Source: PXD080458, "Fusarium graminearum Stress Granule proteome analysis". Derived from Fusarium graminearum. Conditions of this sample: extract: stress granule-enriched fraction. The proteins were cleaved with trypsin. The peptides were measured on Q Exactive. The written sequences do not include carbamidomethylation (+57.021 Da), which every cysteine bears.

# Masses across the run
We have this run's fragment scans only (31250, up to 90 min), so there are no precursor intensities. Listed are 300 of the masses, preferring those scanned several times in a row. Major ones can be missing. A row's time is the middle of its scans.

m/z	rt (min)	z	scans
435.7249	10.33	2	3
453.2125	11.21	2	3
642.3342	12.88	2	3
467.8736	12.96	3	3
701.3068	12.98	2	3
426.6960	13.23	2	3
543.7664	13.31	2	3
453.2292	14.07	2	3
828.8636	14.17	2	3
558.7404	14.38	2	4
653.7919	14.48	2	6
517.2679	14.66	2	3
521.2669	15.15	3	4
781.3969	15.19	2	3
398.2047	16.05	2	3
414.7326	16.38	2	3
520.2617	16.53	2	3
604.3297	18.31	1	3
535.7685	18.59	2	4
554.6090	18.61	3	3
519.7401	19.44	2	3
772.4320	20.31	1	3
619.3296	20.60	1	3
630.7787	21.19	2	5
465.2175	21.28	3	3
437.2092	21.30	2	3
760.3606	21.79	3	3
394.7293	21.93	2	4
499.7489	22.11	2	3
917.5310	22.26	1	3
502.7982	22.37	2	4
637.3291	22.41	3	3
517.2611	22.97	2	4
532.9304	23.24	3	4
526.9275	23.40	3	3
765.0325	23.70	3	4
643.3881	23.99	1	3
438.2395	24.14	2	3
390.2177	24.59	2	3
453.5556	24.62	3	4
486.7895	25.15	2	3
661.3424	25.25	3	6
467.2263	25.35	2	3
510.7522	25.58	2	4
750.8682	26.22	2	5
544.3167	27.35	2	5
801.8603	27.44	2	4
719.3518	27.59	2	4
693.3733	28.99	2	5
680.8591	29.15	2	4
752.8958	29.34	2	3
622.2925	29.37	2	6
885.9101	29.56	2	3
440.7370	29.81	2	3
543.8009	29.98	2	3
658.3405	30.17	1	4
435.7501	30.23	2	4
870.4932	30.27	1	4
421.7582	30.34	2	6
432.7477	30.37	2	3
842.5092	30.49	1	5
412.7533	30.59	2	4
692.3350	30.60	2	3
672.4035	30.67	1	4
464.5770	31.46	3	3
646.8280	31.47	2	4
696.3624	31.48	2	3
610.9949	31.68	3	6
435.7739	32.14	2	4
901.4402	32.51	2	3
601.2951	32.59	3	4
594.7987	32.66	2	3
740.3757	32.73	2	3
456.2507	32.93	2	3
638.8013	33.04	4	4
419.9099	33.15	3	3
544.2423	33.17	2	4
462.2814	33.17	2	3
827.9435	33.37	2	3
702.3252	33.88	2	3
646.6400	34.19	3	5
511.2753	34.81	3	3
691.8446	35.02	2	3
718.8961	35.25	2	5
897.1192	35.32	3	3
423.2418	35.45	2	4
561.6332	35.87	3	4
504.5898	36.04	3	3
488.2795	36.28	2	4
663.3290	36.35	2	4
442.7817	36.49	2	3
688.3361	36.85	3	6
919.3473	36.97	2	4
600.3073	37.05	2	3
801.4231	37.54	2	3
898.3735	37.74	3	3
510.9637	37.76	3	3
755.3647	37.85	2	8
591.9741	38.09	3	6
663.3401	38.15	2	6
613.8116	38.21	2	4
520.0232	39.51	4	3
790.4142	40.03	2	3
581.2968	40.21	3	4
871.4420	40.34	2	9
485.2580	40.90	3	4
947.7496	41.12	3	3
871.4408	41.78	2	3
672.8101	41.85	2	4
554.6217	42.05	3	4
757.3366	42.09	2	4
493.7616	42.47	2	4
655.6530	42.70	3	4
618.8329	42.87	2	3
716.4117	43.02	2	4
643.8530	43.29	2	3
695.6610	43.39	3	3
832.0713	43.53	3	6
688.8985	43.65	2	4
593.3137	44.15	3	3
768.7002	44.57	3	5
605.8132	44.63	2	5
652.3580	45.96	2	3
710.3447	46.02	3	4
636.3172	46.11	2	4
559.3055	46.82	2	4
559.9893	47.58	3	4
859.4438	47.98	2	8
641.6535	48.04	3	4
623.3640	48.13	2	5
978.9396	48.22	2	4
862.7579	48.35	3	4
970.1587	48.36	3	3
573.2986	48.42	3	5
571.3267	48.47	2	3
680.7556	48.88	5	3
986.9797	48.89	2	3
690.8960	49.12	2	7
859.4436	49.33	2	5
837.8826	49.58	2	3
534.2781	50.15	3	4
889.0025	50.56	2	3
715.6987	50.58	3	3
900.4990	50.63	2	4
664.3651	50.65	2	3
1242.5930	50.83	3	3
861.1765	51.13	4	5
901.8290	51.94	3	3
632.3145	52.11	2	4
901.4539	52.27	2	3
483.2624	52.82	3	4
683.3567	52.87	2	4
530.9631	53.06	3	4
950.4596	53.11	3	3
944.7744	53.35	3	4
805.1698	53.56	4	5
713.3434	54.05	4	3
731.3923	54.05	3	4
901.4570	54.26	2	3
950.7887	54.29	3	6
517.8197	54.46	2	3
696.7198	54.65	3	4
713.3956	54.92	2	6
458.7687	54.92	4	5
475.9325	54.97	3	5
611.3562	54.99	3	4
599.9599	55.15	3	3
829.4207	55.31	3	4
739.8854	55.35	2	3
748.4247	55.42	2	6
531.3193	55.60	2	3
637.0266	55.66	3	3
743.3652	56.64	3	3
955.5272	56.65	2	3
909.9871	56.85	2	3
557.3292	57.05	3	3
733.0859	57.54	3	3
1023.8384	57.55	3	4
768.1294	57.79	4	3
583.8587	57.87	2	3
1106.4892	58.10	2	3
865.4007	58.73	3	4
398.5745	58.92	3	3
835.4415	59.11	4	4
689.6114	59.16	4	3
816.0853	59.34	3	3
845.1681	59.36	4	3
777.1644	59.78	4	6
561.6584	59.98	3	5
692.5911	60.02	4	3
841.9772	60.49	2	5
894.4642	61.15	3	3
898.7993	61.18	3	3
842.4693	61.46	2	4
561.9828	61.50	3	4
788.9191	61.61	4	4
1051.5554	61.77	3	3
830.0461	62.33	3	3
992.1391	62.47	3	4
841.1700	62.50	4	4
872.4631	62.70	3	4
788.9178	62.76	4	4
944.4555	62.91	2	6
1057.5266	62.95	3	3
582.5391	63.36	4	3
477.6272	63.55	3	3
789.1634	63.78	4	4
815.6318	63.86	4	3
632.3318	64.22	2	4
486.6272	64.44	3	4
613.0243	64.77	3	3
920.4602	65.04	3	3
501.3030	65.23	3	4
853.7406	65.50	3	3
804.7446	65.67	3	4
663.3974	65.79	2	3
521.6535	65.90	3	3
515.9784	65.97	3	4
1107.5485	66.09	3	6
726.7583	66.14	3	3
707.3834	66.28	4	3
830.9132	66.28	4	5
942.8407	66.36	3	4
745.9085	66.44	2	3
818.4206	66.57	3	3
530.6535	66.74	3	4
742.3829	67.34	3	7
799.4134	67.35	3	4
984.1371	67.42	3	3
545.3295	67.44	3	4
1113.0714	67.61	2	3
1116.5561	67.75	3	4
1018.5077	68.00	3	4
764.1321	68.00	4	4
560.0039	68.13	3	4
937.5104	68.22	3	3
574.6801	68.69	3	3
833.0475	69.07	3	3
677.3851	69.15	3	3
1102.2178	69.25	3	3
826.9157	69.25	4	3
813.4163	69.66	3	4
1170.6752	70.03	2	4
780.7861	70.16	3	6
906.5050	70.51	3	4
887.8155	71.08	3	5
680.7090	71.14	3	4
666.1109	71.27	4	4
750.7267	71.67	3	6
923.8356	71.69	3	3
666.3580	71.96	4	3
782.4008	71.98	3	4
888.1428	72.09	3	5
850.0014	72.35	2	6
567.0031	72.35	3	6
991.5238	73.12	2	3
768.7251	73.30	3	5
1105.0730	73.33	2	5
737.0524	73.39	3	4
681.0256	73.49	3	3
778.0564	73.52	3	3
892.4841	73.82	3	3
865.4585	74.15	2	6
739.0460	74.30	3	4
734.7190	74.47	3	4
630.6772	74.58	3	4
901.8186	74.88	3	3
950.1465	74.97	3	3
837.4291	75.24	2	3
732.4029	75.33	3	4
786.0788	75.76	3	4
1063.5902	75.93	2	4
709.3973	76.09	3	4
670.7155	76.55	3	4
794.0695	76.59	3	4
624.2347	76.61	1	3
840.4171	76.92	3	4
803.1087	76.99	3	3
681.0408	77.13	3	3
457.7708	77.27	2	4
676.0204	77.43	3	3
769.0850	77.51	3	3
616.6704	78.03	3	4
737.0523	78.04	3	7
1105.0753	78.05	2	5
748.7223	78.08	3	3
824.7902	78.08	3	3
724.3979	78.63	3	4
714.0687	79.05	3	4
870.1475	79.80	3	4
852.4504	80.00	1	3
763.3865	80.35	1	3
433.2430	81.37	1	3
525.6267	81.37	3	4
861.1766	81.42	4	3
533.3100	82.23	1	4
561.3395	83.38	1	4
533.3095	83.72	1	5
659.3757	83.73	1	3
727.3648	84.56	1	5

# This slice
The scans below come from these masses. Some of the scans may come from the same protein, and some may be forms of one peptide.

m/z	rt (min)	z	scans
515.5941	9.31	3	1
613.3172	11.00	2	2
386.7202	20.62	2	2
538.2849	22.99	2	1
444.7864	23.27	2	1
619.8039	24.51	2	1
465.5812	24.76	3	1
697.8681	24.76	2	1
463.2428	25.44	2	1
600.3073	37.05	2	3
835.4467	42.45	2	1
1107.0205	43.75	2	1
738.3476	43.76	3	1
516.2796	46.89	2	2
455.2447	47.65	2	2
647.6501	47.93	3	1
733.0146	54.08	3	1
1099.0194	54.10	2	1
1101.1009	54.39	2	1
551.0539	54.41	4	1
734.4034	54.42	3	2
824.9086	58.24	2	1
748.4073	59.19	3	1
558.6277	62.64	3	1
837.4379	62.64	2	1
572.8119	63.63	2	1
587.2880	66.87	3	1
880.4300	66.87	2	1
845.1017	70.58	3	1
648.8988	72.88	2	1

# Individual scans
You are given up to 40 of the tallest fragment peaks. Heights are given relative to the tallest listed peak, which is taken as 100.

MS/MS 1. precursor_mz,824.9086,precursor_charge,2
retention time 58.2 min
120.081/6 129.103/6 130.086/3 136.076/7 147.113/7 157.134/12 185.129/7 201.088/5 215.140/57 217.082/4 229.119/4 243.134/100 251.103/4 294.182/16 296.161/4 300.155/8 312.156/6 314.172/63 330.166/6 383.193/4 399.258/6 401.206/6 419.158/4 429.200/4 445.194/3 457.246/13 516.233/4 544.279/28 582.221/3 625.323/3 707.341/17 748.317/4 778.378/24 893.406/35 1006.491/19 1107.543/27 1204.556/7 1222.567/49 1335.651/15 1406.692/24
Ions assigned: 147.113 (y1), 294.182 (y2), 457.246 (y3), 544.279 (y4), 707.341 (y5), 778.378 (y6), 893.406 (y7), 1006.491 (y8), 1107.543 (y9), 1222.567 (y10), 1335.651 (y11), 1406.692 (y12), 243.134 (b2), 314.172 (b3), 129.103 (y1-18), 130.086 (y1-17), 1204.556 (y10-18), 296.161 (b3-18), 625.323 (b6-18), 215.140 (a2), 157.134 (internal AL-28), 185.129 (internal AL), 201.088 (internal EA), 217.082 (internal DT), 229.119 (internal LD), 251.103 (internal YS), 300.155 (internal ALD), 312.156 (internal LDT-18), 330.166 (internal LDT), 401.206 (internal ALDT), 429.200 (internal EALD), 445.194 (internal DTLD), 120.081 (imm. F), 136.076 (imm. Y)
Peptide call: LEALDTLDAYSYFK
Confidence: confident
Other candidates: nothing close
From: Uncharacterized protein (FUG_LOCUS431673, A0A2H3FHS9, Gibberella zeae)

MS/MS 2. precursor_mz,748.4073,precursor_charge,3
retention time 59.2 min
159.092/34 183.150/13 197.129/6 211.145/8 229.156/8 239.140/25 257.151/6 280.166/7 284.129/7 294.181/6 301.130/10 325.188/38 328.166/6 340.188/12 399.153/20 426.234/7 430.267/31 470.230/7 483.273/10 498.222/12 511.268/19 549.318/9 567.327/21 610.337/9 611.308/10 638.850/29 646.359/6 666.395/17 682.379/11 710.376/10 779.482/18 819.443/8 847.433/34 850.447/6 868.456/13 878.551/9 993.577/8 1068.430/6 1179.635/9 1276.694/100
Ions assigned: 430.267 (y4), 567.327 (y5), 666.395 (y6), 779.482 (y7), 878.551 (y8), 993.577 (y9), 1179.635 (y11), 1276.694 (y12), 638.850 (y12^2), 257.151 (b2), 682.379 (b6), 868.456 (b7), 549.318 (y5-18), 325.188 (y6-17^2), 239.140 (b2-18), 340.188 (b3-18), 850.447 (b7-18), 229.156 (a2), 183.150 (internal PI-28), 197.129 (internal VP), 211.145 (internal PI), 301.130 (internal NW), 399.153 (internal PGED), 426.234 (internal TPIN), 498.222 (internal PGEDV), 511.268 (internal PINW), 610.337 (internal PINWV), 611.308 (internal PGEDVI), 159.092 (imm. W)
Peptide call: [+42.0106]-ITTPINWVPGEDVIVHPSVK
Confidence: fairly confident
Other candidates: nothing close
From: Thioredoxin domain-containing protein (FUG_LOCUS343290, A0A4E9EDH4, Gibberella zeae)

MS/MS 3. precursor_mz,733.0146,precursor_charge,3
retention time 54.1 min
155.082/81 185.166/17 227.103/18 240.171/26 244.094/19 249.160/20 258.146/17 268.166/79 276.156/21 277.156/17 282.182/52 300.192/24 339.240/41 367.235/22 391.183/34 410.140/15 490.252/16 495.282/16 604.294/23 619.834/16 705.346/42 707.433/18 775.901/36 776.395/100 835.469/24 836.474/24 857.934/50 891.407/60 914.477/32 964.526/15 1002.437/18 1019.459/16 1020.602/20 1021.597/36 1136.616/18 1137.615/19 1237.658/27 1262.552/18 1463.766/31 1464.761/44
Ions assigned: 276.156 (y2), 391.183 (y3), 490.252 (y4), 604.294 (y5), 705.346 (y6), 891.407 (y8), 1019.459 (y9), 1262.552 (y11), 300.192 (b3), 258.146 (y2-18), 1002.437 (y9-17), 282.182 (b3-18), 410.140 (internal YDM)
Peptide call: VSLLYDMIDQQDATNVDEK
Confidence: confident
Other candidates: nothing close
From: Thioredoxin domain-containing protein (FUG_LOCUS343290, A0A4E9EDH4, Gibberella zeae)

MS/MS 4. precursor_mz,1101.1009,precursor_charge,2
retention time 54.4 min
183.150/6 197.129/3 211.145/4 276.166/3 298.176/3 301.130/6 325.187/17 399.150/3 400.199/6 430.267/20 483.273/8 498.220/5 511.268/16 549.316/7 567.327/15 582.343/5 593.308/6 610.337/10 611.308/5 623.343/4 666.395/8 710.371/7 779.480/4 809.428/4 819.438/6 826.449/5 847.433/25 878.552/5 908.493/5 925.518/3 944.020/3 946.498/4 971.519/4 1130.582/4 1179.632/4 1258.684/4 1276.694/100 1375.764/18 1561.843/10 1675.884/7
Relative to scan 2, the neutral mass is about 42.01 Da lighter. The peaks in common include that scan's y4, y5, y6, y7, y8, y11 and y12. Shifted by that mass: that scan's b7 to 826.449.
Ions assigned: 430.267 (y4), 567.327 (y5), 666.395 (y6), 779.480 (y7), 878.552 (y8), 1179.632 (y11), 1276.694 (y12), 1375.764 (y13), 1561.843 (y14), 1675.884 (y15), 826.449 (b7), 925.518 (b8), 549.316 (y5-18), 1258.684 (y12-18), 197.129 (b2-18), 298.176 (b3-18), 623.343 (b6-17), 809.428 (b7-17), 908.493 (b8-17), 183.150 (internal PI-28), 211.145 (internal PI), 301.130 (internal NW), 325.187 (internal PIN), 399.150 (internal PGED), 400.199 (internal NWV), 498.220 (internal PGEDV), 511.268 (internal PINW), 610.337 (internal PINWV), 611.308 (internal PGEDVI)
Peptide call: ITTPINWVPGEDVIVHPSVK
Confidence: confident
Other candidates: nothing close
From: Thioredoxin domain-containing protein (FUG_LOCUS343290, A0A4E9EDH4, Gibberella zeae)

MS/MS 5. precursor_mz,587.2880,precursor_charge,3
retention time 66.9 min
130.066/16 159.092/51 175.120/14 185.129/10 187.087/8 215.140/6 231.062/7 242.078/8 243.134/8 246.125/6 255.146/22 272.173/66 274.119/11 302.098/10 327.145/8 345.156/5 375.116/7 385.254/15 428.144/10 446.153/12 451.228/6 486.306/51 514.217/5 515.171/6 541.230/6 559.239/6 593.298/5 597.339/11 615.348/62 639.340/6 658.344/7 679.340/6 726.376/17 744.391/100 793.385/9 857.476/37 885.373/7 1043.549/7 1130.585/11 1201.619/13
Ions assigned: 175.120 (y1), 272.173 (y2), 385.254 (y3), 486.306 (y4), 615.348 (y5), 744.391 (y6), 857.476 (y7), 1043.549 (y8), 1130.585 (y9), 1201.619 (y10), 375.116 (b4), 446.153 (b5), 559.239 (b6), 255.146 (y2-17), 597.339 (y5-18), 726.376 (y6-18), 242.078 (b3-18), 428.144 (b5-18), 541.230 (b6-18), 885.373 (b9-18), 185.129 (internal AI), 215.140 (internal TI), 231.062 (internal DD), 243.134 (internal LE), 246.125 (internal SW-28), 274.119 (internal SW), 302.098 (internal DDA), 327.145 (internal ASW-18), 345.156 (internal ASW), 159.092 (imm. W)
Peptide call: GSDDAIASWLEETIPR
Confidence: confident
Other candidates: nothing close
From: Uncharacterized protein (FUG_LOCUS431673, A0A2H3FHS9, Gibberella zeae)

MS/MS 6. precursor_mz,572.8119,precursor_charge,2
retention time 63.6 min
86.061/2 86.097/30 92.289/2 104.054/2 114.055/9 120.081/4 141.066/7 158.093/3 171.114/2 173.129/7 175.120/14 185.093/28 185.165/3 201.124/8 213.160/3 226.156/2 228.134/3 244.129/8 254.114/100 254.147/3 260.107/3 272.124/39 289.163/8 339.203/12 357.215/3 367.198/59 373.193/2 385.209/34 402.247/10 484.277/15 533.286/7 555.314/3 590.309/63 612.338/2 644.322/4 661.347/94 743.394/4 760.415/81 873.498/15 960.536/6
Ions assigned: 175.120 (y1), 289.163 (y2), 402.247 (y3), 533.286 (y4), 590.309 (y5), 661.347 (y6), 760.415 (y7), 873.498 (y8), 960.536 (y9), 114.055 (b1), 185.093 (b2), 272.124 (b3), 385.209 (b4), 484.277 (b5), 555.314 (b6), 612.338 (b7), 158.093 (y1-17), 644.322 (y6-17), 743.394 (y7-17), 254.114 (b3-18), 367.198 (b4-18), 86.061 (a1), 244.129 (a3), 357.215 (a4), 171.114 (internal VA), 173.129 (internal SL-28), 185.165 (internal LV-28), 201.124 (internal SL), 213.160 (internal LV), 228.134 (internal LN), 260.107 (internal AGM), 373.193 (internal AGML), 86.097 (imm. L/I), 104.054 (imm. M)
Peptide call: [+42.0106]-AASLVAGMLNR
Confidence: confident
Other candidates: nothing close
From: calcium/calmodulin-dependent protein kinase (FGRAMPH1_01T23395, A0A1C3YKS2, Gibberella zeae)

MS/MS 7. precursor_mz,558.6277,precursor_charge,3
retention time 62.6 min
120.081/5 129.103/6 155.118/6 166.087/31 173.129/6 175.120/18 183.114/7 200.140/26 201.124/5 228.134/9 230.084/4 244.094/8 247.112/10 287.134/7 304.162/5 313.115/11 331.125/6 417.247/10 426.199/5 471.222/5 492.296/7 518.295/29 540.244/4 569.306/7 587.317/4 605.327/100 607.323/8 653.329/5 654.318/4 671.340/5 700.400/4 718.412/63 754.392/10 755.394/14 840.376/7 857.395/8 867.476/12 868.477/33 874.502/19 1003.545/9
Ions assigned: 175.120 (y1), 304.162 (y2), 417.247 (y3), 518.295 (y4), 605.327 (y5), 718.412 (y6), 874.502 (y8), 1003.545 (y9), 228.134 (b2), 471.222 (b4), 671.340 (b6), 857.395 (b8), 287.134 (y2-17), 587.317 (y5-18), 700.400 (y6-18), 540.244 (b5-18), 653.329 (b6-18), 654.318 (b6-17), 840.376 (b8-17), 200.140 (a2), 173.129 (internal SL-28), 183.114 (internal SL-18), 201.124 (internal SL), 244.094 (internal NE), 313.115 (internal NES-18), 331.125 (internal NES)
Peptide call: NINESLEGVISTLER
Confidence: confident
Other candidates: nothing close
From: DASH complex subunit DUO1 (FUG_LOCUS187967, A0A2H3FCF1, Gibberella zeae)
Probable second peptide in the scan: VM[+15.9949]LFDLFGR (2+, m/z 557.29): 247.112 (b2), 492.296 (y4), 607.323 (y5), 754.392 (y6), 867.476 (y7)

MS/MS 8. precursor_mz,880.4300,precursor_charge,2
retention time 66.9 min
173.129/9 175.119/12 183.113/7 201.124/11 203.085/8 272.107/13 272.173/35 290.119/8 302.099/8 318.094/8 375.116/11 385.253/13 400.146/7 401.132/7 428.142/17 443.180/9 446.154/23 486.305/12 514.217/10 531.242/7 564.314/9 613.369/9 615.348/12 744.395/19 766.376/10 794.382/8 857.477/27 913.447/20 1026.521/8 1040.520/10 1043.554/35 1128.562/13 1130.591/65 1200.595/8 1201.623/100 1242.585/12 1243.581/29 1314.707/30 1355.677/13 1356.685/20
Same neutral mass as scan 5, in a different charge state and at about the same time. Shared peaks include that scan's y3, y4, y5, y6, y7, y8, y9 and y10.
Ions assigned: 175.119 (y1), 272.173 (y2), 385.253 (y3), 486.305 (y4), 615.348 (y5), 744.395 (y6), 857.477 (y7), 1043.554 (y8), 1130.591 (y9), 1201.623 (y10), 1314.707 (y11), 375.116 (b4), 446.154 (b5), 1026.521 (y8-17), 428.142 (b5-18), 302.099 (internal DDA), 318.094 (internal SDD)
Peptide call: GSDDAIASWLEETIPR
Confidence: confident
Other candidates: nothing close
From: Uncharacterized protein (FUG_LOCUS431673, A0A2H3FHS9, Gibberella zeae)

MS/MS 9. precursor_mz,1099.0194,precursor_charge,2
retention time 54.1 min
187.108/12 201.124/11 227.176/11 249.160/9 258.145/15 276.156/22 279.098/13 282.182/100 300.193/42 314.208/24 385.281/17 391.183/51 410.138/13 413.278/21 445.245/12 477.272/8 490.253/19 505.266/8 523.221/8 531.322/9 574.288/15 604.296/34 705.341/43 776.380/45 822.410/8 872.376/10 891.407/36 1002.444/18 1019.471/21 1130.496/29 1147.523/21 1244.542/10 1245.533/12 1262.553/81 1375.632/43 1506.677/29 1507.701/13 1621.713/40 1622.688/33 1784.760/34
The same neutral mass as scan 3, at another charge and at about the same time. Shared peaks include that scan's y2, y3, y4, y5, y6, y8, y9 and y11.
Ions assigned: 276.156 (y2), 391.183 (y3), 490.253 (y4), 604.296 (y5), 705.341 (y6), 776.380 (y7), 891.407 (y8), 1019.471 (y9), 1147.523 (y10), 1262.553 (y11), 1375.632 (y12), 1506.677 (y13), 1621.713 (y14), 1784.760 (y15), 187.108 (b2), 300.193 (b3), 413.278 (b4), 822.410 (b7), 258.145 (y2-18), 1002.444 (y9-17), 1130.496 (y10-17), 1244.542 (y11-18), 1245.533 (y11-17), 282.182 (b3-18), 385.281 (a4), 201.124 (internal SL), 227.176 (internal LL), 279.098 (internal YD), 314.208 (internal SLL), 410.138 (internal YDM), 477.272 (internal SLLY), 505.266 (internal LLYD), 523.221 (internal LYDM)
Peptide call: VSLLYDMIDQQDATNVDEK
Confidence: confident
Other candidates: nothing close
From: Thioredoxin domain-containing protein (FUG_LOCUS343290, A0A4E9EDH4, Gibberella zeae)

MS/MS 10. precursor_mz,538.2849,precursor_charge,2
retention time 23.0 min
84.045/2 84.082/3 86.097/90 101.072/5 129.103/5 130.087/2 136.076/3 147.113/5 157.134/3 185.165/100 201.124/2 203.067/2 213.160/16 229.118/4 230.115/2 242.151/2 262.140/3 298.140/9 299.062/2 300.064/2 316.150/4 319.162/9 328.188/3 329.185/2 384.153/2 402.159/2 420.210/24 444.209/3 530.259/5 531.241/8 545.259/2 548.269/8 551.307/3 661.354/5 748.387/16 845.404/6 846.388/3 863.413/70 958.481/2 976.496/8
Ions assigned: 147.113 (y1), 262.140 (y2), 319.162 (y3), 420.210 (y4), 548.269 (y5), 661.354 (y6), 748.387 (y7), 863.413 (y8), 976.496 (y9), 213.160 (b2), 328.188 (b3), 129.103 (y1-18), 130.087 (y1-17), 530.259 (y5-18), 531.241 (y5-17), 845.404 (y8-18), 846.388 (y8-17), 958.481 (y9-18), 185.165 (a2), 201.124 (internal SL), 203.067 (internal DS), 229.118 (internal ID), 230.115 (internal QT), 242.151 (internal LQ), 298.140 (internal IDS-18), 316.150 (internal IDS), 329.185 (internal SLQ), 444.209 (internal DSLQ), 84.045 (imm. Q-17), 84.082 (imm. K-17), 86.097 (imm. L/I), 101.072 (imm. Q)
Peptide call: VIDSLQTGDK
Confidence: confident
Other candidates: nothing close
From: Thioredoxin domain-containing protein (FUG_LOCUS343290, A0A4E9EDH4, Gibberella zeae)

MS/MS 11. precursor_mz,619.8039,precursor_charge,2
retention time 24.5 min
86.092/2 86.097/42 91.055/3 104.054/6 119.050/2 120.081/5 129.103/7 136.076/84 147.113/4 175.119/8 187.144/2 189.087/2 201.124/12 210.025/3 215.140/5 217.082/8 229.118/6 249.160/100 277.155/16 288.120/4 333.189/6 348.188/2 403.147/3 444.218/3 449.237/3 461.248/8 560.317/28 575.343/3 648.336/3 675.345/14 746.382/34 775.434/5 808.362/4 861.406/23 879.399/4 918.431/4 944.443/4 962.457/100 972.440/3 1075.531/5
Ions assigned: nothing assigned
Peptide call: not identified

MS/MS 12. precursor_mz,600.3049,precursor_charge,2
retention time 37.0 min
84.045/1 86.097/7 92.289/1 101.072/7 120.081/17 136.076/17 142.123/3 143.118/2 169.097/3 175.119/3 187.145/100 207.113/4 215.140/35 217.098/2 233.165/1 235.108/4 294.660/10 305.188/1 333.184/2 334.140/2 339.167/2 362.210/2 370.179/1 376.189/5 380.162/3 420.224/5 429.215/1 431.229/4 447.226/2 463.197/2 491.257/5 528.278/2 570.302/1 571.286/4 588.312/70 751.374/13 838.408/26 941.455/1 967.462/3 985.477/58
Ions assigned: 175.119 (y1), 420.224 (y4), 491.257 (y5), 588.312 (y6), 294.660 (y6^2), 751.374 (y7), 376.189 (y7^2), 838.408 (y8), 985.477 (y9), 215.140 (b2), 362.210 (b3), 570.302 (y6-18), 571.286 (y6-17), 967.462 (y9-18), 431.229 (b4-18), 187.145 (a2), 169.097 (internal PA), 207.113 (internal FS-28), 217.098 (internal FS-18), 235.108 (internal FS), 86.097 (imm. L/I), 120.081 (imm. F), 136.076 (imm. Y)
Peptide call: TIFSYPASTGR
Confidence: confident
Other candidates: nothing close
From: Thioredoxin domain-containing protein (FUG_LOCUS343290, A0A4E9EDH4, Gibberella zeae)

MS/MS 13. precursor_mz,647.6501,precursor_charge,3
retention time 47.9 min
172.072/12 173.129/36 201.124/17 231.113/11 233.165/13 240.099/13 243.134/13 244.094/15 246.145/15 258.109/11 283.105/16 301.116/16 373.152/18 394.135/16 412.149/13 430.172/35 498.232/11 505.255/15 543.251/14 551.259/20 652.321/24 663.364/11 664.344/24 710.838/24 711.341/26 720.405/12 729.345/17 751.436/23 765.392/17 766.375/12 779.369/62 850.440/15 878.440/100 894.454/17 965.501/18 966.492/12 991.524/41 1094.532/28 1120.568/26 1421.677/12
Ions assigned: nothing assigned
Peptide call: not identified

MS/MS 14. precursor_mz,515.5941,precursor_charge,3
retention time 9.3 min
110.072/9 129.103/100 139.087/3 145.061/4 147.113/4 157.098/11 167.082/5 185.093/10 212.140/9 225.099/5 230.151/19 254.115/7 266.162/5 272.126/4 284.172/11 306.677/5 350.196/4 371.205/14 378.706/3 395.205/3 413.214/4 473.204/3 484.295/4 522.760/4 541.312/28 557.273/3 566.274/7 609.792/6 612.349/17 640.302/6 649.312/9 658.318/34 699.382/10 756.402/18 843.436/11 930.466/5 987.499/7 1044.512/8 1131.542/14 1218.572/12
Ions assigned: 147.113 (y1), 284.172 (y2), 371.205 (y3), 541.312 (y5), 612.349 (y6), 306.677 (y6^2), 699.382 (y7), 350.196 (y7^2), 756.402 (y8), 378.706 (y8^2), 843.436 (y9), 930.466 (y10), 987.499 (y11), 1044.512 (y12), 522.760 (y12^2), 1131.542 (y13), 566.274 (y13^2), 1218.572 (y14), 609.792 (y14^2), 658.318 (y15^2), 230.151 (b2), 129.103 (y1-18), 266.162 (y2-18), 413.214 (y9-18^2), 557.273 (y13-18^2), 649.312 (y15-18^2), 212.140 (b2-18), 145.061 (internal SG), 157.098 (internal PS-28), 167.082 (internal PS-18), 185.093 (internal PS), 225.099 (internal SH), 254.115 (internal PSS-18), 272.126 (internal PSS), 395.205 (internal GLSH), 473.204 (internal PSSGGS), 110.072 (imm. H)
Peptide call: TKPSSGGSSGSAGLSHK
Confidence: confident
Other candidates: nothing close
From: Uncharacterized protein (FUG_LOCUS431673, A0A2H3FHS9, Gibberella zeae)

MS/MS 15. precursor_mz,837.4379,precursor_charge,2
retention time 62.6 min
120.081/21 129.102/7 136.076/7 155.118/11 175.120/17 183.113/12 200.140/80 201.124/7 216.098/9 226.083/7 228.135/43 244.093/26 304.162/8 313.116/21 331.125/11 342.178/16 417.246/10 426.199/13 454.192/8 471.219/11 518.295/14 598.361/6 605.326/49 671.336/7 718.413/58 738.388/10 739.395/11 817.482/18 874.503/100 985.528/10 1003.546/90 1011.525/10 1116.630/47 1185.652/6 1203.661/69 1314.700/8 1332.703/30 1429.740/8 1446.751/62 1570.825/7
Same neutral mass as scan 7, at another charge and at about the same time. Recurring here: that scan's y1, y2, y3, y4, y5, y6, y8 and y9.
Ions assigned: 175.120 (y1), 304.162 (y2), 417.246 (y3), 518.295 (y4), 605.326 (y5), 718.413 (y6), 817.482 (y7), 874.503 (y8), 1003.546 (y9), 1116.630 (y10), 1203.661 (y11), 1332.703 (y12), 1446.751 (y13), 228.135 (b2), 342.178 (b3), 471.219 (b4), 671.336 (b6), 985.528 (y9-18), 1185.652 (y11-18), 1314.700 (y12-18), 454.192 (b4-17), 200.140 (a2), 183.113 (internal SL-18), 201.124 (internal SL), 216.098 (internal NE-28), 226.083 (internal NE-18), 244.093 (internal NE), 313.116 (internal NES-18), 331.125 (internal NES)
Peptide call: NINESLEGVISTLER
Confidence: confident
Other candidates: nothing close
From: DASH complex subunit DUO1 (FUG_LOCUS187967, A0A2H3FCF1, Gibberella zeae)

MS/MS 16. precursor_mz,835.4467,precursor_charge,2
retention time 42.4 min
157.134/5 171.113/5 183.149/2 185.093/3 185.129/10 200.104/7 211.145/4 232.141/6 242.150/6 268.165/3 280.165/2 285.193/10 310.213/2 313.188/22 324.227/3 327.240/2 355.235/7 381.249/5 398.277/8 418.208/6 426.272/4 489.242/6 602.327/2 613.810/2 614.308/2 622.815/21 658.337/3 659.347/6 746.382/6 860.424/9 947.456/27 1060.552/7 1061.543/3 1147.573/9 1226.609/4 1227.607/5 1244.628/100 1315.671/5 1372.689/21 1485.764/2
Ions assigned: 232.141 (y2), 418.208 (y4), 489.242 (y5), 602.327 (y6), 659.347 (y7), 746.382 (y8), 860.424 (y9), 947.456 (y10), 1060.552 (y11), 1147.573 (y12), 1244.628 (y13), 622.815 (y13^2), 1315.671 (y14), 658.337 (y14^2), 1372.689 (y15), 1485.764 (y16), 185.129 (b2), 355.235 (b4), 426.272 (b5), 1226.609 (y13-18), 1227.607 (y13-17), 613.810 (y13-18^2), 614.308 (y13-17^2), 157.134 (a2), 327.240 (a4), 398.277 (a5), 171.113 (internal IG), 185.093 (internal PS), 242.150 (internal IGA)
Peptide call: ALIGAPSISNSGLAGEGR
Confidence: confident
Other candidates: nothing close
From: Uncharacterized protein (FUG_LOCUS431673, A0A2H3FHS9, Gibberella zeae)

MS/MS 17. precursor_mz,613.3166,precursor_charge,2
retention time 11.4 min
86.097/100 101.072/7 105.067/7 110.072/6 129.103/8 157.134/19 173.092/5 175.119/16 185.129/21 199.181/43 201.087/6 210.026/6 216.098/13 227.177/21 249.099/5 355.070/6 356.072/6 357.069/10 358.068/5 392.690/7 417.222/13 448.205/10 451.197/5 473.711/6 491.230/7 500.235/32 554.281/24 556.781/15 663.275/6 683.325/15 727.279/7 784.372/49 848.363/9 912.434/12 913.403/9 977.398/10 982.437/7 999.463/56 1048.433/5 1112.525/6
Ions assigned: 175.119 (y1), 417.222 (y3), 554.281 (y4), 683.325 (y5), 784.372 (y6), 392.690 (y6^2), 912.434 (y7), 999.463 (y8), 500.235 (y8^2), 556.781 (y9^2), 227.177 (b2), 448.205 (y7-17^2), 982.437 (y8-17), 491.230 (y8-18^2), 199.181 (a2), 216.098 (internal SQ), 86.097 (imm. L/I), 101.072 (imm. Q), 110.072 (imm. H)
Peptide call: ILSQTEHNQR
Confidence: confident
Other candidates: nothing close
From: DASH complex subunit DUO1 (FUG_LOCUS187967, A0A2H3FCF1, Gibberella zeae)

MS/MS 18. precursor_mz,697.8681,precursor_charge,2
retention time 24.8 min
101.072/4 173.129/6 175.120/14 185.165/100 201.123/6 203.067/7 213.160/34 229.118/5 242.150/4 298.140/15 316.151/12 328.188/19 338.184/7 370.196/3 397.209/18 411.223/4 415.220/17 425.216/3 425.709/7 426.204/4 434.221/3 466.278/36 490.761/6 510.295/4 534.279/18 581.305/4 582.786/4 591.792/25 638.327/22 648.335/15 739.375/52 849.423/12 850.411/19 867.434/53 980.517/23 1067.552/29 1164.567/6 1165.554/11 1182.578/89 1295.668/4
Relative to scan 10, this peptide measures about 319.17 Da heavier. Shared peaks include scan 10's b2 and b3. Moved by the same mass: scan 10's y1 to 466.278 (y3 here), y2 to 581.305 (y4 here), y3 to 638.327 (y5 here), y4 to 739.375 (y6 here), y5 to 867.434 (y7 here).
Ions assigned: 175.120 (y1), 338.184 (y2), 466.278 (y3), 581.305 (y4), 638.327 (y5), 739.375 (y6), 867.434 (y7), 434.221 (y7^2), 980.517 (y8), 490.761 (y8^2), 1067.552 (y9), 534.279 (y9^2), 1182.578 (y10), 591.792 (y10^2), 1295.668 (y11), 648.335 (y11^2), 213.160 (b2), 328.188 (b3), 415.220 (b4), 849.423 (y7-18), 850.411 (y7-17), 425.216 (y7-18^2), 425.709 (y7-17^2), 1164.567 (y10-18), 1165.554 (y10-17), 582.786 (y10-18^2), 397.209 (b4-18), 510.295 (b5-18), 185.165 (a2), 173.129 (internal SL-28), 201.123 (internal SL), 203.067 (internal DS), 229.118 (internal ID), 242.150 (internal LQ), 298.140 (internal IDS-18), 316.151 (internal IDS), 101.072 (imm. Q)
Peptide call: VIDSLQTGDKYR
Confidence: confident
Other candidates: nothing close
From: Thioredoxin domain-containing protein (FUG_LOCUS343290, A0A4E9EDH4, Gibberella zeae)

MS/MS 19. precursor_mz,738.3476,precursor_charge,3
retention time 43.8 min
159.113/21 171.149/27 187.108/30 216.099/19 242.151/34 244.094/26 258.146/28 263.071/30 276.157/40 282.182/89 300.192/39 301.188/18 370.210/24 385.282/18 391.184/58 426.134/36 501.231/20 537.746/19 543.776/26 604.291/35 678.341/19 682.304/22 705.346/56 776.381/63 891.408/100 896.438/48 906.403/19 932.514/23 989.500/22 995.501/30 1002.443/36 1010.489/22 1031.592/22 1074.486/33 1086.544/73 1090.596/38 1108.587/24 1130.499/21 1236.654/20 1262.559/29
Relative to scan 9, the neutral mass is about 16.00 Da heavier. Shared peaks include scan 9's b3, y2, y3, y5, y6, y7, y8 and y11.
Ions assigned: 276.157 (y2), 391.184 (y3), 604.291 (y5), 705.346 (y6), 776.381 (y7), 891.408 (y8), 1262.559 (y11), 187.108 (b2), 300.192 (b3), 258.146 (y2-18), 1002.443 (y9-17), 501.231 (y9-18^2), 1130.499 (y10-17), 282.182 (b3-18), 159.113 (a2), 216.099 (internal TN), 244.094 (internal DQ), 263.071 (internal DM[+15.9949]), 426.134 (internal YDM[+15.9949])
Peptide call: VSLLYDM[+15.9949]IDQQDATNVDEK
Confidence: confident
Other candidates: nothing close
From: Thioredoxin domain-containing protein (FUG_LOCUS343290, A0A4E9EDH4, Gibberella zeae)

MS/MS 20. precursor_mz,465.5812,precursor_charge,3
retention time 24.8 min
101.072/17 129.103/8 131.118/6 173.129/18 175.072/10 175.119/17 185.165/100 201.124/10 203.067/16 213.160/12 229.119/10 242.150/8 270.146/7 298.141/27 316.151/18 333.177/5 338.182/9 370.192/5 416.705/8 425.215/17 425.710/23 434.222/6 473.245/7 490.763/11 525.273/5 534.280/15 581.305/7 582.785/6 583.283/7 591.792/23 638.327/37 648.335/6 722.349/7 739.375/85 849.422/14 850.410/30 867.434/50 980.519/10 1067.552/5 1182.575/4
Same neutral mass as scan 18, at another charge and at about the same time. Recurring here: that scan's y7^2, y8, y8^2, y9, y9^2, y10, y10^2 and y11^2.
Ions assigned: 175.119 (y1), 338.182 (y2), 581.305 (y4), 638.327 (y5), 739.375 (y6), 370.192 (y6^2), 867.434 (y7), 434.222 (y7^2), 980.519 (y8), 490.763 (y8^2), 1067.552 (y9), 534.280 (y9^2), 1182.575 (y10), 591.792 (y10^2), 648.335 (y11^2), 213.160 (b2), 722.349 (y6-17), 849.422 (y7-18), 850.410 (y7-17), 425.215 (y7-18^2), 425.710 (y7-17^2), 525.273 (y9-18^2), 582.785 (y10-18^2), 583.283 (y10-17^2), 185.165 (a2), 173.129 (internal SL-28), 175.072 (internal DS-28), 201.124 (internal SL), 203.067 (internal DS), 229.119 (internal ID), 242.150 (internal LQ), 298.141 (internal IDS-18), 316.151 (internal IDS), 101.072 (imm. Q)
Peptide call: VIDSLQTGDKYR
Confidence: confident
Other candidates: nothing close
From: Thioredoxin domain-containing protein (FUG_LOCUS343290, A0A4E9EDH4, Gibberella zeae)

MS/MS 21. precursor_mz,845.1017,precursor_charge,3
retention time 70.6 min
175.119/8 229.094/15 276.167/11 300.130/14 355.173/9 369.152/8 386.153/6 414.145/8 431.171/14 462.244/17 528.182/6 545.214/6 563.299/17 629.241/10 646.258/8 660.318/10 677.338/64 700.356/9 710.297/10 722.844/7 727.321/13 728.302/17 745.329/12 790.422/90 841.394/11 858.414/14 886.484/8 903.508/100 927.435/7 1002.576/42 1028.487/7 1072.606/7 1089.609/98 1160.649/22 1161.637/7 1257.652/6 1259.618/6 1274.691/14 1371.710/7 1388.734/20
Ions assigned: 175.119 (y1), 276.167 (y2), 462.244 (y3), 563.299 (y4), 677.338 (y5), 790.422 (y6), 903.508 (y7), 1002.576 (y8), 1089.609 (y9), 1160.649 (y10), 1274.691 (y11), 1388.734 (y12), 300.130 (b4), 431.171 (b5), 545.214 (b6), 646.258 (b7), 745.329 (b8), 858.414 (b9), 1259.618 (b13), 660.318 (y5-17), 886.484 (y7-17), 1257.652 (y11-17), 1371.710 (y12-17), 414.145 (b5-17), 528.182 (b6-17), 629.241 (b7-17), 727.321 (b8-18), 728.302 (b8-17), 841.394 (b9-17), 927.435 (b10-18), 1028.487 (b11-18), 229.094 (internal NN)
Peptide call: AGGNMNTVLSTVNNASVLLNTWTR
Confidence: confident
Other candidates: nothing close
From: DASH complex subunit DUO1 (FUG_LOCUS187967, A0A2H3FCF1, Gibberella zeae)

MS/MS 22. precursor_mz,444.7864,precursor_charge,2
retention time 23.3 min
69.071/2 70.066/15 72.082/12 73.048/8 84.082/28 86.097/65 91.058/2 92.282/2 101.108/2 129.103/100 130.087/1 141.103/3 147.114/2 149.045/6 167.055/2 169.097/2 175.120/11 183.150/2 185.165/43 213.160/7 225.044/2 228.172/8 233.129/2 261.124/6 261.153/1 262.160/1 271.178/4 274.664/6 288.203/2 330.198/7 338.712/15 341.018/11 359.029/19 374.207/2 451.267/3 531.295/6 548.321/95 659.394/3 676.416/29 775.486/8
Ions assigned: 175.120 (y1), 288.203 (y2), 451.267 (y3), 548.321 (y4), 274.664 (y4^2), 676.416 (y5), 338.712 (y5^2), 775.486 (y6), 213.160 (b2), 271.178 (y2-17), 531.295 (y4-17), 659.394 (y5-17), 330.198 (y5-17^2), 185.165 (a2), 228.172 (internal VK), 233.129 (internal PY-28), 261.124 (internal PY), 374.207 (internal PYL), 70.066 (imm. P), 72.082 (imm. V), 84.082 (imm. K-17), 86.097 (imm. L/I), 101.108 (imm. K)
Peptide call: IVKPYLR
Confidence: confident
Other candidates: nothing close
From: Thioredoxin domain-containing protein (FUG_LOCUS343290, A0A4E9EDH4, Gibberella zeae)

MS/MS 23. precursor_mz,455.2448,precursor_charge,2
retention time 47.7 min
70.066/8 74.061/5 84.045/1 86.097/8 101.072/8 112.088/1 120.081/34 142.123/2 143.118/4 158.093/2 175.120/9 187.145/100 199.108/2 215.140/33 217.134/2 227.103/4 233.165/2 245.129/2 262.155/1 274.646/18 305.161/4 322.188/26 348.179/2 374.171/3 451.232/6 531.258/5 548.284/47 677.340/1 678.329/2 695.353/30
Ions assigned: 175.120 (y1), 322.188 (y2), 451.232 (y3), 548.284 (y4), 274.646 (y4^2), 695.353 (y5), 348.179 (y5^2), 215.140 (b2), 158.093 (y1-17), 305.161 (y2-17), 531.258 (y4-17), 677.340 (y5-18), 678.329 (y5-17), 74.061 (a1), 187.145 (a2), 199.108 (internal PE-28), 217.134 (internal FP-28), 227.103 (internal PE), 245.129 (internal FP), 374.171 (internal FPE), 70.066 (imm. P), 84.045 (imm. E-18), 86.097 (imm. L/I), 112.088 (imm. R-17), 120.081 (imm. F)
Peptide call: TLFPEFR
Confidence: confident
Other candidates: nothing close
From: Thioredoxin domain-containing protein (FUG_LOCUS343290, A0A4E9EDH4, Gibberella zeae)

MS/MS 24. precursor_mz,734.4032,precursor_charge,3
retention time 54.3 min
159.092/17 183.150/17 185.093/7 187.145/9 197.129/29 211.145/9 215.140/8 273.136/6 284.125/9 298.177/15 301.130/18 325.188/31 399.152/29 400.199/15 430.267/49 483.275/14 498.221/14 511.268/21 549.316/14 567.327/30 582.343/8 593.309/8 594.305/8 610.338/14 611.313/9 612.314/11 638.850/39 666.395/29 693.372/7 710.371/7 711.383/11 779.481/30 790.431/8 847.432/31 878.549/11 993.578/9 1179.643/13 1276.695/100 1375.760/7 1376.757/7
The same neutral mass as scan 4, at another charge and at about the same time. Shared peaks include that scan's y4, y5, y6, y7, y8, y11, y12 and y13.
Ions assigned: 430.267 (y4), 567.327 (y5), 666.395 (y6), 779.481 (y7), 878.549 (y8), 993.578 (y9), 1179.643 (y11), 1276.695 (y12), 638.850 (y12^2), 1375.760 (y13), 215.140 (b2), 549.316 (y5-18), 325.188 (y6-17^2), 197.129 (b2-18), 298.177 (b3-18), 187.145 (a2), 183.150 (internal PI-28), 185.093 (internal PS), 211.145 (internal PI), 273.136 (internal NW-28), 284.125 (internal PGE), 301.130 (internal NW), 399.152 (internal PGED), 400.199 (internal NWV), 498.221 (internal PGEDV), 511.268 (internal PINW), 610.338 (internal PINWV), 159.092 (imm. W), 1376.757 (y13 iso1)
Peptide call: ITTPINWVPGEDVIVHPSVK
Confidence: confident
Other candidates: nothing close
From: Thioredoxin domain-containing protein (FUG_LOCUS343290, A0A4E9EDH4, Gibberella zeae)

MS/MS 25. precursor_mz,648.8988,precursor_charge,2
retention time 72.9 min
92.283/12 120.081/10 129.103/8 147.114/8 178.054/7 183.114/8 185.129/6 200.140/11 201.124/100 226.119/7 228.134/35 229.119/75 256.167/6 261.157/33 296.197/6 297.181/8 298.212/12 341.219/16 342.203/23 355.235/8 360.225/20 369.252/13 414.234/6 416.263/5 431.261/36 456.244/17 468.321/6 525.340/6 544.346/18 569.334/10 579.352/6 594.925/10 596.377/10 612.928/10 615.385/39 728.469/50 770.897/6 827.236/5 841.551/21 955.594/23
Ions assigned: 147.114 (y1), 261.157 (y2), 360.225 (y3), 431.261 (y4), 544.346 (y5), 615.385 (y6), 728.469 (y7), 841.551 (y8), 955.594 (y9), 229.119 (b2), 342.203 (b3), 456.244 (b4), 569.334 (b5), 129.103 (y1-18), 414.234 (y4-17), 201.124 (a2), 185.129 (internal LA), 200.140 (internal LN-28), 228.134 (internal LN), 256.167 (internal ALA), 298.212 (internal ILA), 341.219 (internal LLN), 355.235 (internal ALAV), 369.252 (internal LALA)
Peptide call: DLLNILALAVNK
Confidence: confident
Other candidates: nothing close
From: DUF2828 domain-containing protein (FUG_LOCUS89291, A0A4E9D4U2, Gibberella zeae)

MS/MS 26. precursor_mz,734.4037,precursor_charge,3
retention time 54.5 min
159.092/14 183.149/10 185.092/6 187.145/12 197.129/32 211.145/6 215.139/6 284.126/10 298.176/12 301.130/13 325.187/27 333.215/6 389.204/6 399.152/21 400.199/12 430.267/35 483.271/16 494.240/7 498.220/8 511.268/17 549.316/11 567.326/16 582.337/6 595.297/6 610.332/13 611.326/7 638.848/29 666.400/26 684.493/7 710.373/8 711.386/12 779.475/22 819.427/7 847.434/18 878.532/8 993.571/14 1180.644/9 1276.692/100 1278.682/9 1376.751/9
Same precursor as scan 24 and at about the same time. Recurring here: scan 24's b2, y4, y5, y6, y7, y9, y12 and y12^2.
Ions assigned: 333.215 (y3), 430.267 (y4), 567.326 (y5), 666.400 (y6), 779.475 (y7), 993.571 (y9), 1276.692 (y12), 638.848 (y12^2), 215.139 (b2), 549.316 (y5-18), 325.187 (y6-17^2), 197.129 (b2-18), 298.176 (b3-18), 187.145 (a2), 183.149 (internal PI-28), 185.092 (internal PS), 211.145 (internal PI), 284.126 (internal PGE), 301.130 (internal NW), 399.152 (internal PGED), 400.199 (internal NWV), 498.220 (internal PGEDV), 511.268 (internal PINW), 610.332 (internal PINWV), 159.092 (imm. W)
Peptide call: ITTPINWVPGEDVIVHPSVK
Confidence: fairly confident
Other candidates: nothing close
From: Thioredoxin domain-containing protein (FUG_LOCUS343290, A0A4E9EDH4, Gibberella zeae)

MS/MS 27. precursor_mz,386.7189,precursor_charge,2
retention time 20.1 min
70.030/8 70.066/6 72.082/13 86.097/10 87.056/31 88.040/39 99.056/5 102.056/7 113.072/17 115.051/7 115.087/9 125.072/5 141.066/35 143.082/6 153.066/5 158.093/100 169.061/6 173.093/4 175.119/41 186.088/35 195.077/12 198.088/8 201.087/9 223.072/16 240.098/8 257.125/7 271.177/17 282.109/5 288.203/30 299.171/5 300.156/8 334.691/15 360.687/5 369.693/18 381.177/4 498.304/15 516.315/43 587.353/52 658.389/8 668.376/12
Ions assigned: 175.119 (y1), 288.203 (y2), 516.315 (y4), 587.353 (y5), 658.389 (y6), 186.088 (b2), 257.125 (b3), 271.177 (y2-17), 498.304 (y4-18), 169.061 (b2-17), 240.098 (b3-17), 87.056 (a1), 158.093 (a2), 115.087 (internal AA-28), 143.082 (internal AA), 173.093 (internal AE-28), 201.087 (internal AE), 300.156 (internal AEV), 72.082 (imm. V), 86.097 (imm. L/I), 102.056 (imm. E)
Peptide call: NAAEVLR
Confidence: confident
Other candidates: nothing close
From: Thioredoxin domain-containing protein (FUG_LOCUS343290, A0A4E9EDH4, Gibberella zeae)

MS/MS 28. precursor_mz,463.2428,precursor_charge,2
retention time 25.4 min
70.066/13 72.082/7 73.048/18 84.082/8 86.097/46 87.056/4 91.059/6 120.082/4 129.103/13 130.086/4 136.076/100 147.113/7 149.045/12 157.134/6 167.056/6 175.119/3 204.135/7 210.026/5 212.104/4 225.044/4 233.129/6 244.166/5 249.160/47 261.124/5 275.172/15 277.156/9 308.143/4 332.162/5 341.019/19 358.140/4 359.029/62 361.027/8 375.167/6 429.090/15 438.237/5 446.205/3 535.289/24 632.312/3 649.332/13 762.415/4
Ions assigned: 147.113 (y1), 204.135 (y2), 275.172 (y3), 438.237 (y4), 535.289 (y5), 649.332 (y6), 762.415 (y7), 277.156 (b2), 129.103 (y1-18), 130.086 (y1-17), 632.312 (y6-17), 249.160 (a2), 212.104 (internal NP), 233.129 (internal PY-28), 261.124 (internal PY), 332.162 (internal PYA), 375.167 (internal NPY), 446.205 (internal NPYA), 70.066 (imm. P), 84.082 (imm. K-17), 86.097 (imm. L/I), 87.056 (imm. N), 136.076 (imm. Y)
Peptide call: YLNPYAGK
Confidence: confident
Other candidates: nothing close
From: Uncharacterized protein (FUG_LOCUS431673, A0A2H3FHS9, Gibberella zeae)

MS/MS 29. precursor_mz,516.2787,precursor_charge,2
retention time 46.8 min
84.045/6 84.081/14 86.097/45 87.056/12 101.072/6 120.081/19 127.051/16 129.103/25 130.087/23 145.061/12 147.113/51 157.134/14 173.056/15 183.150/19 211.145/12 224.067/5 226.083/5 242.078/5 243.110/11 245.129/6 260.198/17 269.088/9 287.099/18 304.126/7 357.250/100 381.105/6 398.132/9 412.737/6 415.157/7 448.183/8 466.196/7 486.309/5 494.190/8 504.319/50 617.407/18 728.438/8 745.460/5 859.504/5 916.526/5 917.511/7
Ions assigned: nothing assigned
Peptide call: unassigned

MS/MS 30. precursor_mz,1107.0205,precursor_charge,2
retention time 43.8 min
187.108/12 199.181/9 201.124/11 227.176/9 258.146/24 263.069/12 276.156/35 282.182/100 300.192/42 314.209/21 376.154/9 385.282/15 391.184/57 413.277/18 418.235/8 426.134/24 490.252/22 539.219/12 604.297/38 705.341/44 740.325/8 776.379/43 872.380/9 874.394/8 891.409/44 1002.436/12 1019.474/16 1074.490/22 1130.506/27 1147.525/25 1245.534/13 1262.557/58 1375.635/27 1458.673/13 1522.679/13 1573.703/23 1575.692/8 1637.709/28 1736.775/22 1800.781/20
The same neutral mass as scan 19, in a different charge state and at about the same time. The peaks in common include that scan's b3, y2, y3, y5, y6, y7, y8 and y11.
Ions assigned: 276.156 (y2), 391.184 (y3), 490.252 (y4), 604.297 (y5), 705.341 (y6), 776.379 (y7), 891.409 (y8), 1019.474 (y9), 1147.525 (y10), 1262.557 (y11), 1375.635 (y12), 1522.679 (y13), 1637.709 (y14), 1800.781 (y15), 187.108 (b2), 300.192 (b3), 413.277 (b4), 258.146 (y2-18), 1002.436 (y9-17), 1130.506 (y10-17), 1245.534 (y11-17), 1458.673 (y13-64), 1573.703 (y14-64), 1736.775 (y15-64), 282.182 (b3-18), 385.282 (a4), 199.181 (internal LL-28), 201.124 (internal SL), 227.176 (internal LL), 263.069 (internal DM[+15.9949]), 314.209 (internal SLL), 376.154 (internal DM[+15.9949]I), 426.134 (internal YDM[+15.9949]), 539.219 (internal LYDM[+15.9949])
Peptide call: VSLLYDM[+15.9949]IDQQDATNVDEK
Confidence: confident
Other candidates: nothing close
From: Thioredoxin domain-containing protein (FUG_LOCUS343290, A0A4E9EDH4, Gibberella zeae)

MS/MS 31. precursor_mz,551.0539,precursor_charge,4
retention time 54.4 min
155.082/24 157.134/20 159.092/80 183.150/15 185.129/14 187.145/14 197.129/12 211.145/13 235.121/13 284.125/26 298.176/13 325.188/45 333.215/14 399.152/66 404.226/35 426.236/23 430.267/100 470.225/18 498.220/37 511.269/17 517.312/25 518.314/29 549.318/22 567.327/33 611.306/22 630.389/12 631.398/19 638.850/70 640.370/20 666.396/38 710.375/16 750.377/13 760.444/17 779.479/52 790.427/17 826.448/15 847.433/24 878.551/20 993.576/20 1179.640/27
The same neutral mass as scan 4, at another charge and at about the same time. Shared peaks include scan 4's b7, y4, y5, y6, y7, y8 and y11.
Ions assigned: 333.215 (y3), 430.267 (y4), 567.327 (y5), 666.396 (y6), 779.479 (y7), 878.551 (y8), 993.576 (y9), 1179.640 (y11), 638.850 (y12^2), 426.236 (y12^3), 640.370 (b6), 826.448 (b7), 549.318 (y5-18), 325.188 (y6-17^2), 197.129 (b2-18), 298.176 (b3-18), 187.145 (a2), 155.082 (internal PG), 183.150 (internal PI-28), 211.145 (internal PI), 235.121 (internal HP), 284.125 (internal PGE), 399.152 (internal PGED), 498.220 (internal PGEDV), 511.269 (internal PINW), 611.306 (internal PGEDVI), 159.092 (imm. W)
Peptide call: ITTPINWVPGEDVIVHPSVK
Confidence: confident
Other candidates: nothing close
From: Thioredoxin domain-containing protein (FUG_LOCUS343290, A0A4E9EDH4, Gibberella zeae)

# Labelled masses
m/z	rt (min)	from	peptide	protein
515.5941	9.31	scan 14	TKPSSGGSSGSAGLSHK	Uncharacterized protein (A0A2H3FHS9)
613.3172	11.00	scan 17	ILSQTEHNQR	DASH complex subunit DUO1 (A0A2H3FCF1)
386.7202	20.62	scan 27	NAAEVLR	Thioredoxin domain-containing protein (A0A4E9EDH4)
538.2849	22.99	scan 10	VIDSLQTGDK	Thioredoxin domain-containing protein (A0A4E9EDH4)
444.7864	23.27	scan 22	IVKPYLR	Thioredoxin domain-containing protein (A0A4E9EDH4)
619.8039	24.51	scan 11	unknown	-
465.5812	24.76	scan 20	VIDSLQTGDKYR	Thioredoxin domain-containing protein (A0A4E9EDH4)
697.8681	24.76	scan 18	VIDSLQTGDKYR	Thioredoxin domain-containing protein (A0A4E9EDH4)
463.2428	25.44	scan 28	YLNPYAGK	Uncharacterized protein (A0A2H3FHS9)
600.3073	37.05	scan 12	TIFSYPASTGR	Thioredoxin domain-containing protein (A0A4E9EDH4)
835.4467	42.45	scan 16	ALIGAPSISNSGLAGEGR	Uncharacterized protein (A0A2H3FHS9)
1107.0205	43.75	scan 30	VSLLYDM[+15.9949]IDQQDATNVDEK	Thioredoxin domain-containing protein (A0A4E9EDH4)
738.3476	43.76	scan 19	VSLLYDM[+15.9949]IDQQDATNVDEK	Thioredoxin domain-containing protein (A0A4E9EDH4)
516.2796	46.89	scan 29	unknown	-
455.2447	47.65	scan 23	TLFPEFR	Thioredoxin domain-containing protein (A0A4E9EDH4)
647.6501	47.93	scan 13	unknown	-
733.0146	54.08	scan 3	VSLLYDMIDQQDATNVDEK	Thioredoxin domain-containing protein (A0A4E9EDH4)
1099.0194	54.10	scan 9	VSLLYDMIDQQDATNVDEK	Thioredoxin domain-containing protein (A0A4E9EDH4)
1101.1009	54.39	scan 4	ITTPINWVPGEDVIVHPSVK	Thioredoxin domain-containing protein (A0A4E9EDH4)
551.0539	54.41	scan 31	ITTPINWVPGEDVIVHPSVK	Thioredoxin domain-containing protein (A0A4E9EDH4)
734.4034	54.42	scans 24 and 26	ITTPINWVPGEDVIVHPSVK	Thioredoxin domain-containing protein (A0A4E9EDH4)
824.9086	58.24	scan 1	LEALDTLDAYSYFK	Uncharacterized protein (A0A2H3FHS9)
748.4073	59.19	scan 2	[+42.0106]-ITTPINWVPGEDVIVHPSVK	Thioredoxin domain-containing protein (A0A4E9EDH4)
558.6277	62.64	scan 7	NINESLEGVISTLER	DASH complex subunit DUO1 (A0A2H3FCF1)
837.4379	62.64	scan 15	NINESLEGVISTLER	DASH complex subunit DUO1 (A0A2H3FCF1)
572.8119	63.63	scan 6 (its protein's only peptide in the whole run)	[+42.0106]-AASLVAGMLNR	calcium/calmodulin-dependent protein kinase (A0A1C3YKS2) (rests on one peptide)
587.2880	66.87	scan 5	GSDDAIASWLEETIPR	Uncharacterized protein (A0A2H3FHS9)
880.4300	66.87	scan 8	GSDDAIASWLEETIPR	Uncharacterized protein (A0A2H3FHS9)
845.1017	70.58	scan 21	AGGNMNTVLSTVNNASVLLNTWTR	DASH complex subunit DUO1 (A0A2H3FCF1)
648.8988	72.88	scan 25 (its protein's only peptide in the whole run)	DLLNILALAVNK	DUF2828 domain-containing protein (A0A4E9D4U2) (rests on one peptide)

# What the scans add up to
- Scans 1, 5, 8, 14, 16 and 28: 5 peptides of Uncharacterized protein (FUG_LOCUS431673, A0A2H3FHS9, Gibberella zeae). These scans cover residues 133-149, 245-270 and 328-357 of its 380 residues.
- Scans 2, 3, 4, 9, 10, 12, 18, 19, 20, 22, 23, 24, 26, 27, 30 and 31: 8 peptides of Thioredoxin domain-containing protein (FUG_LOCUS343290, A0A4E9EDH4, Gibberella zeae). These scans cover residues 146-164, 184-233 and 239-252 of its 264 residues.
- Scans 7, 15, 17 and 21: 3 peptides of DASH complex subunit DUO1 (FUG_LOCUS187967, A0A2H3FCF1, Gibberella zeae). These scans cover residues 63-111 of its 227 residues.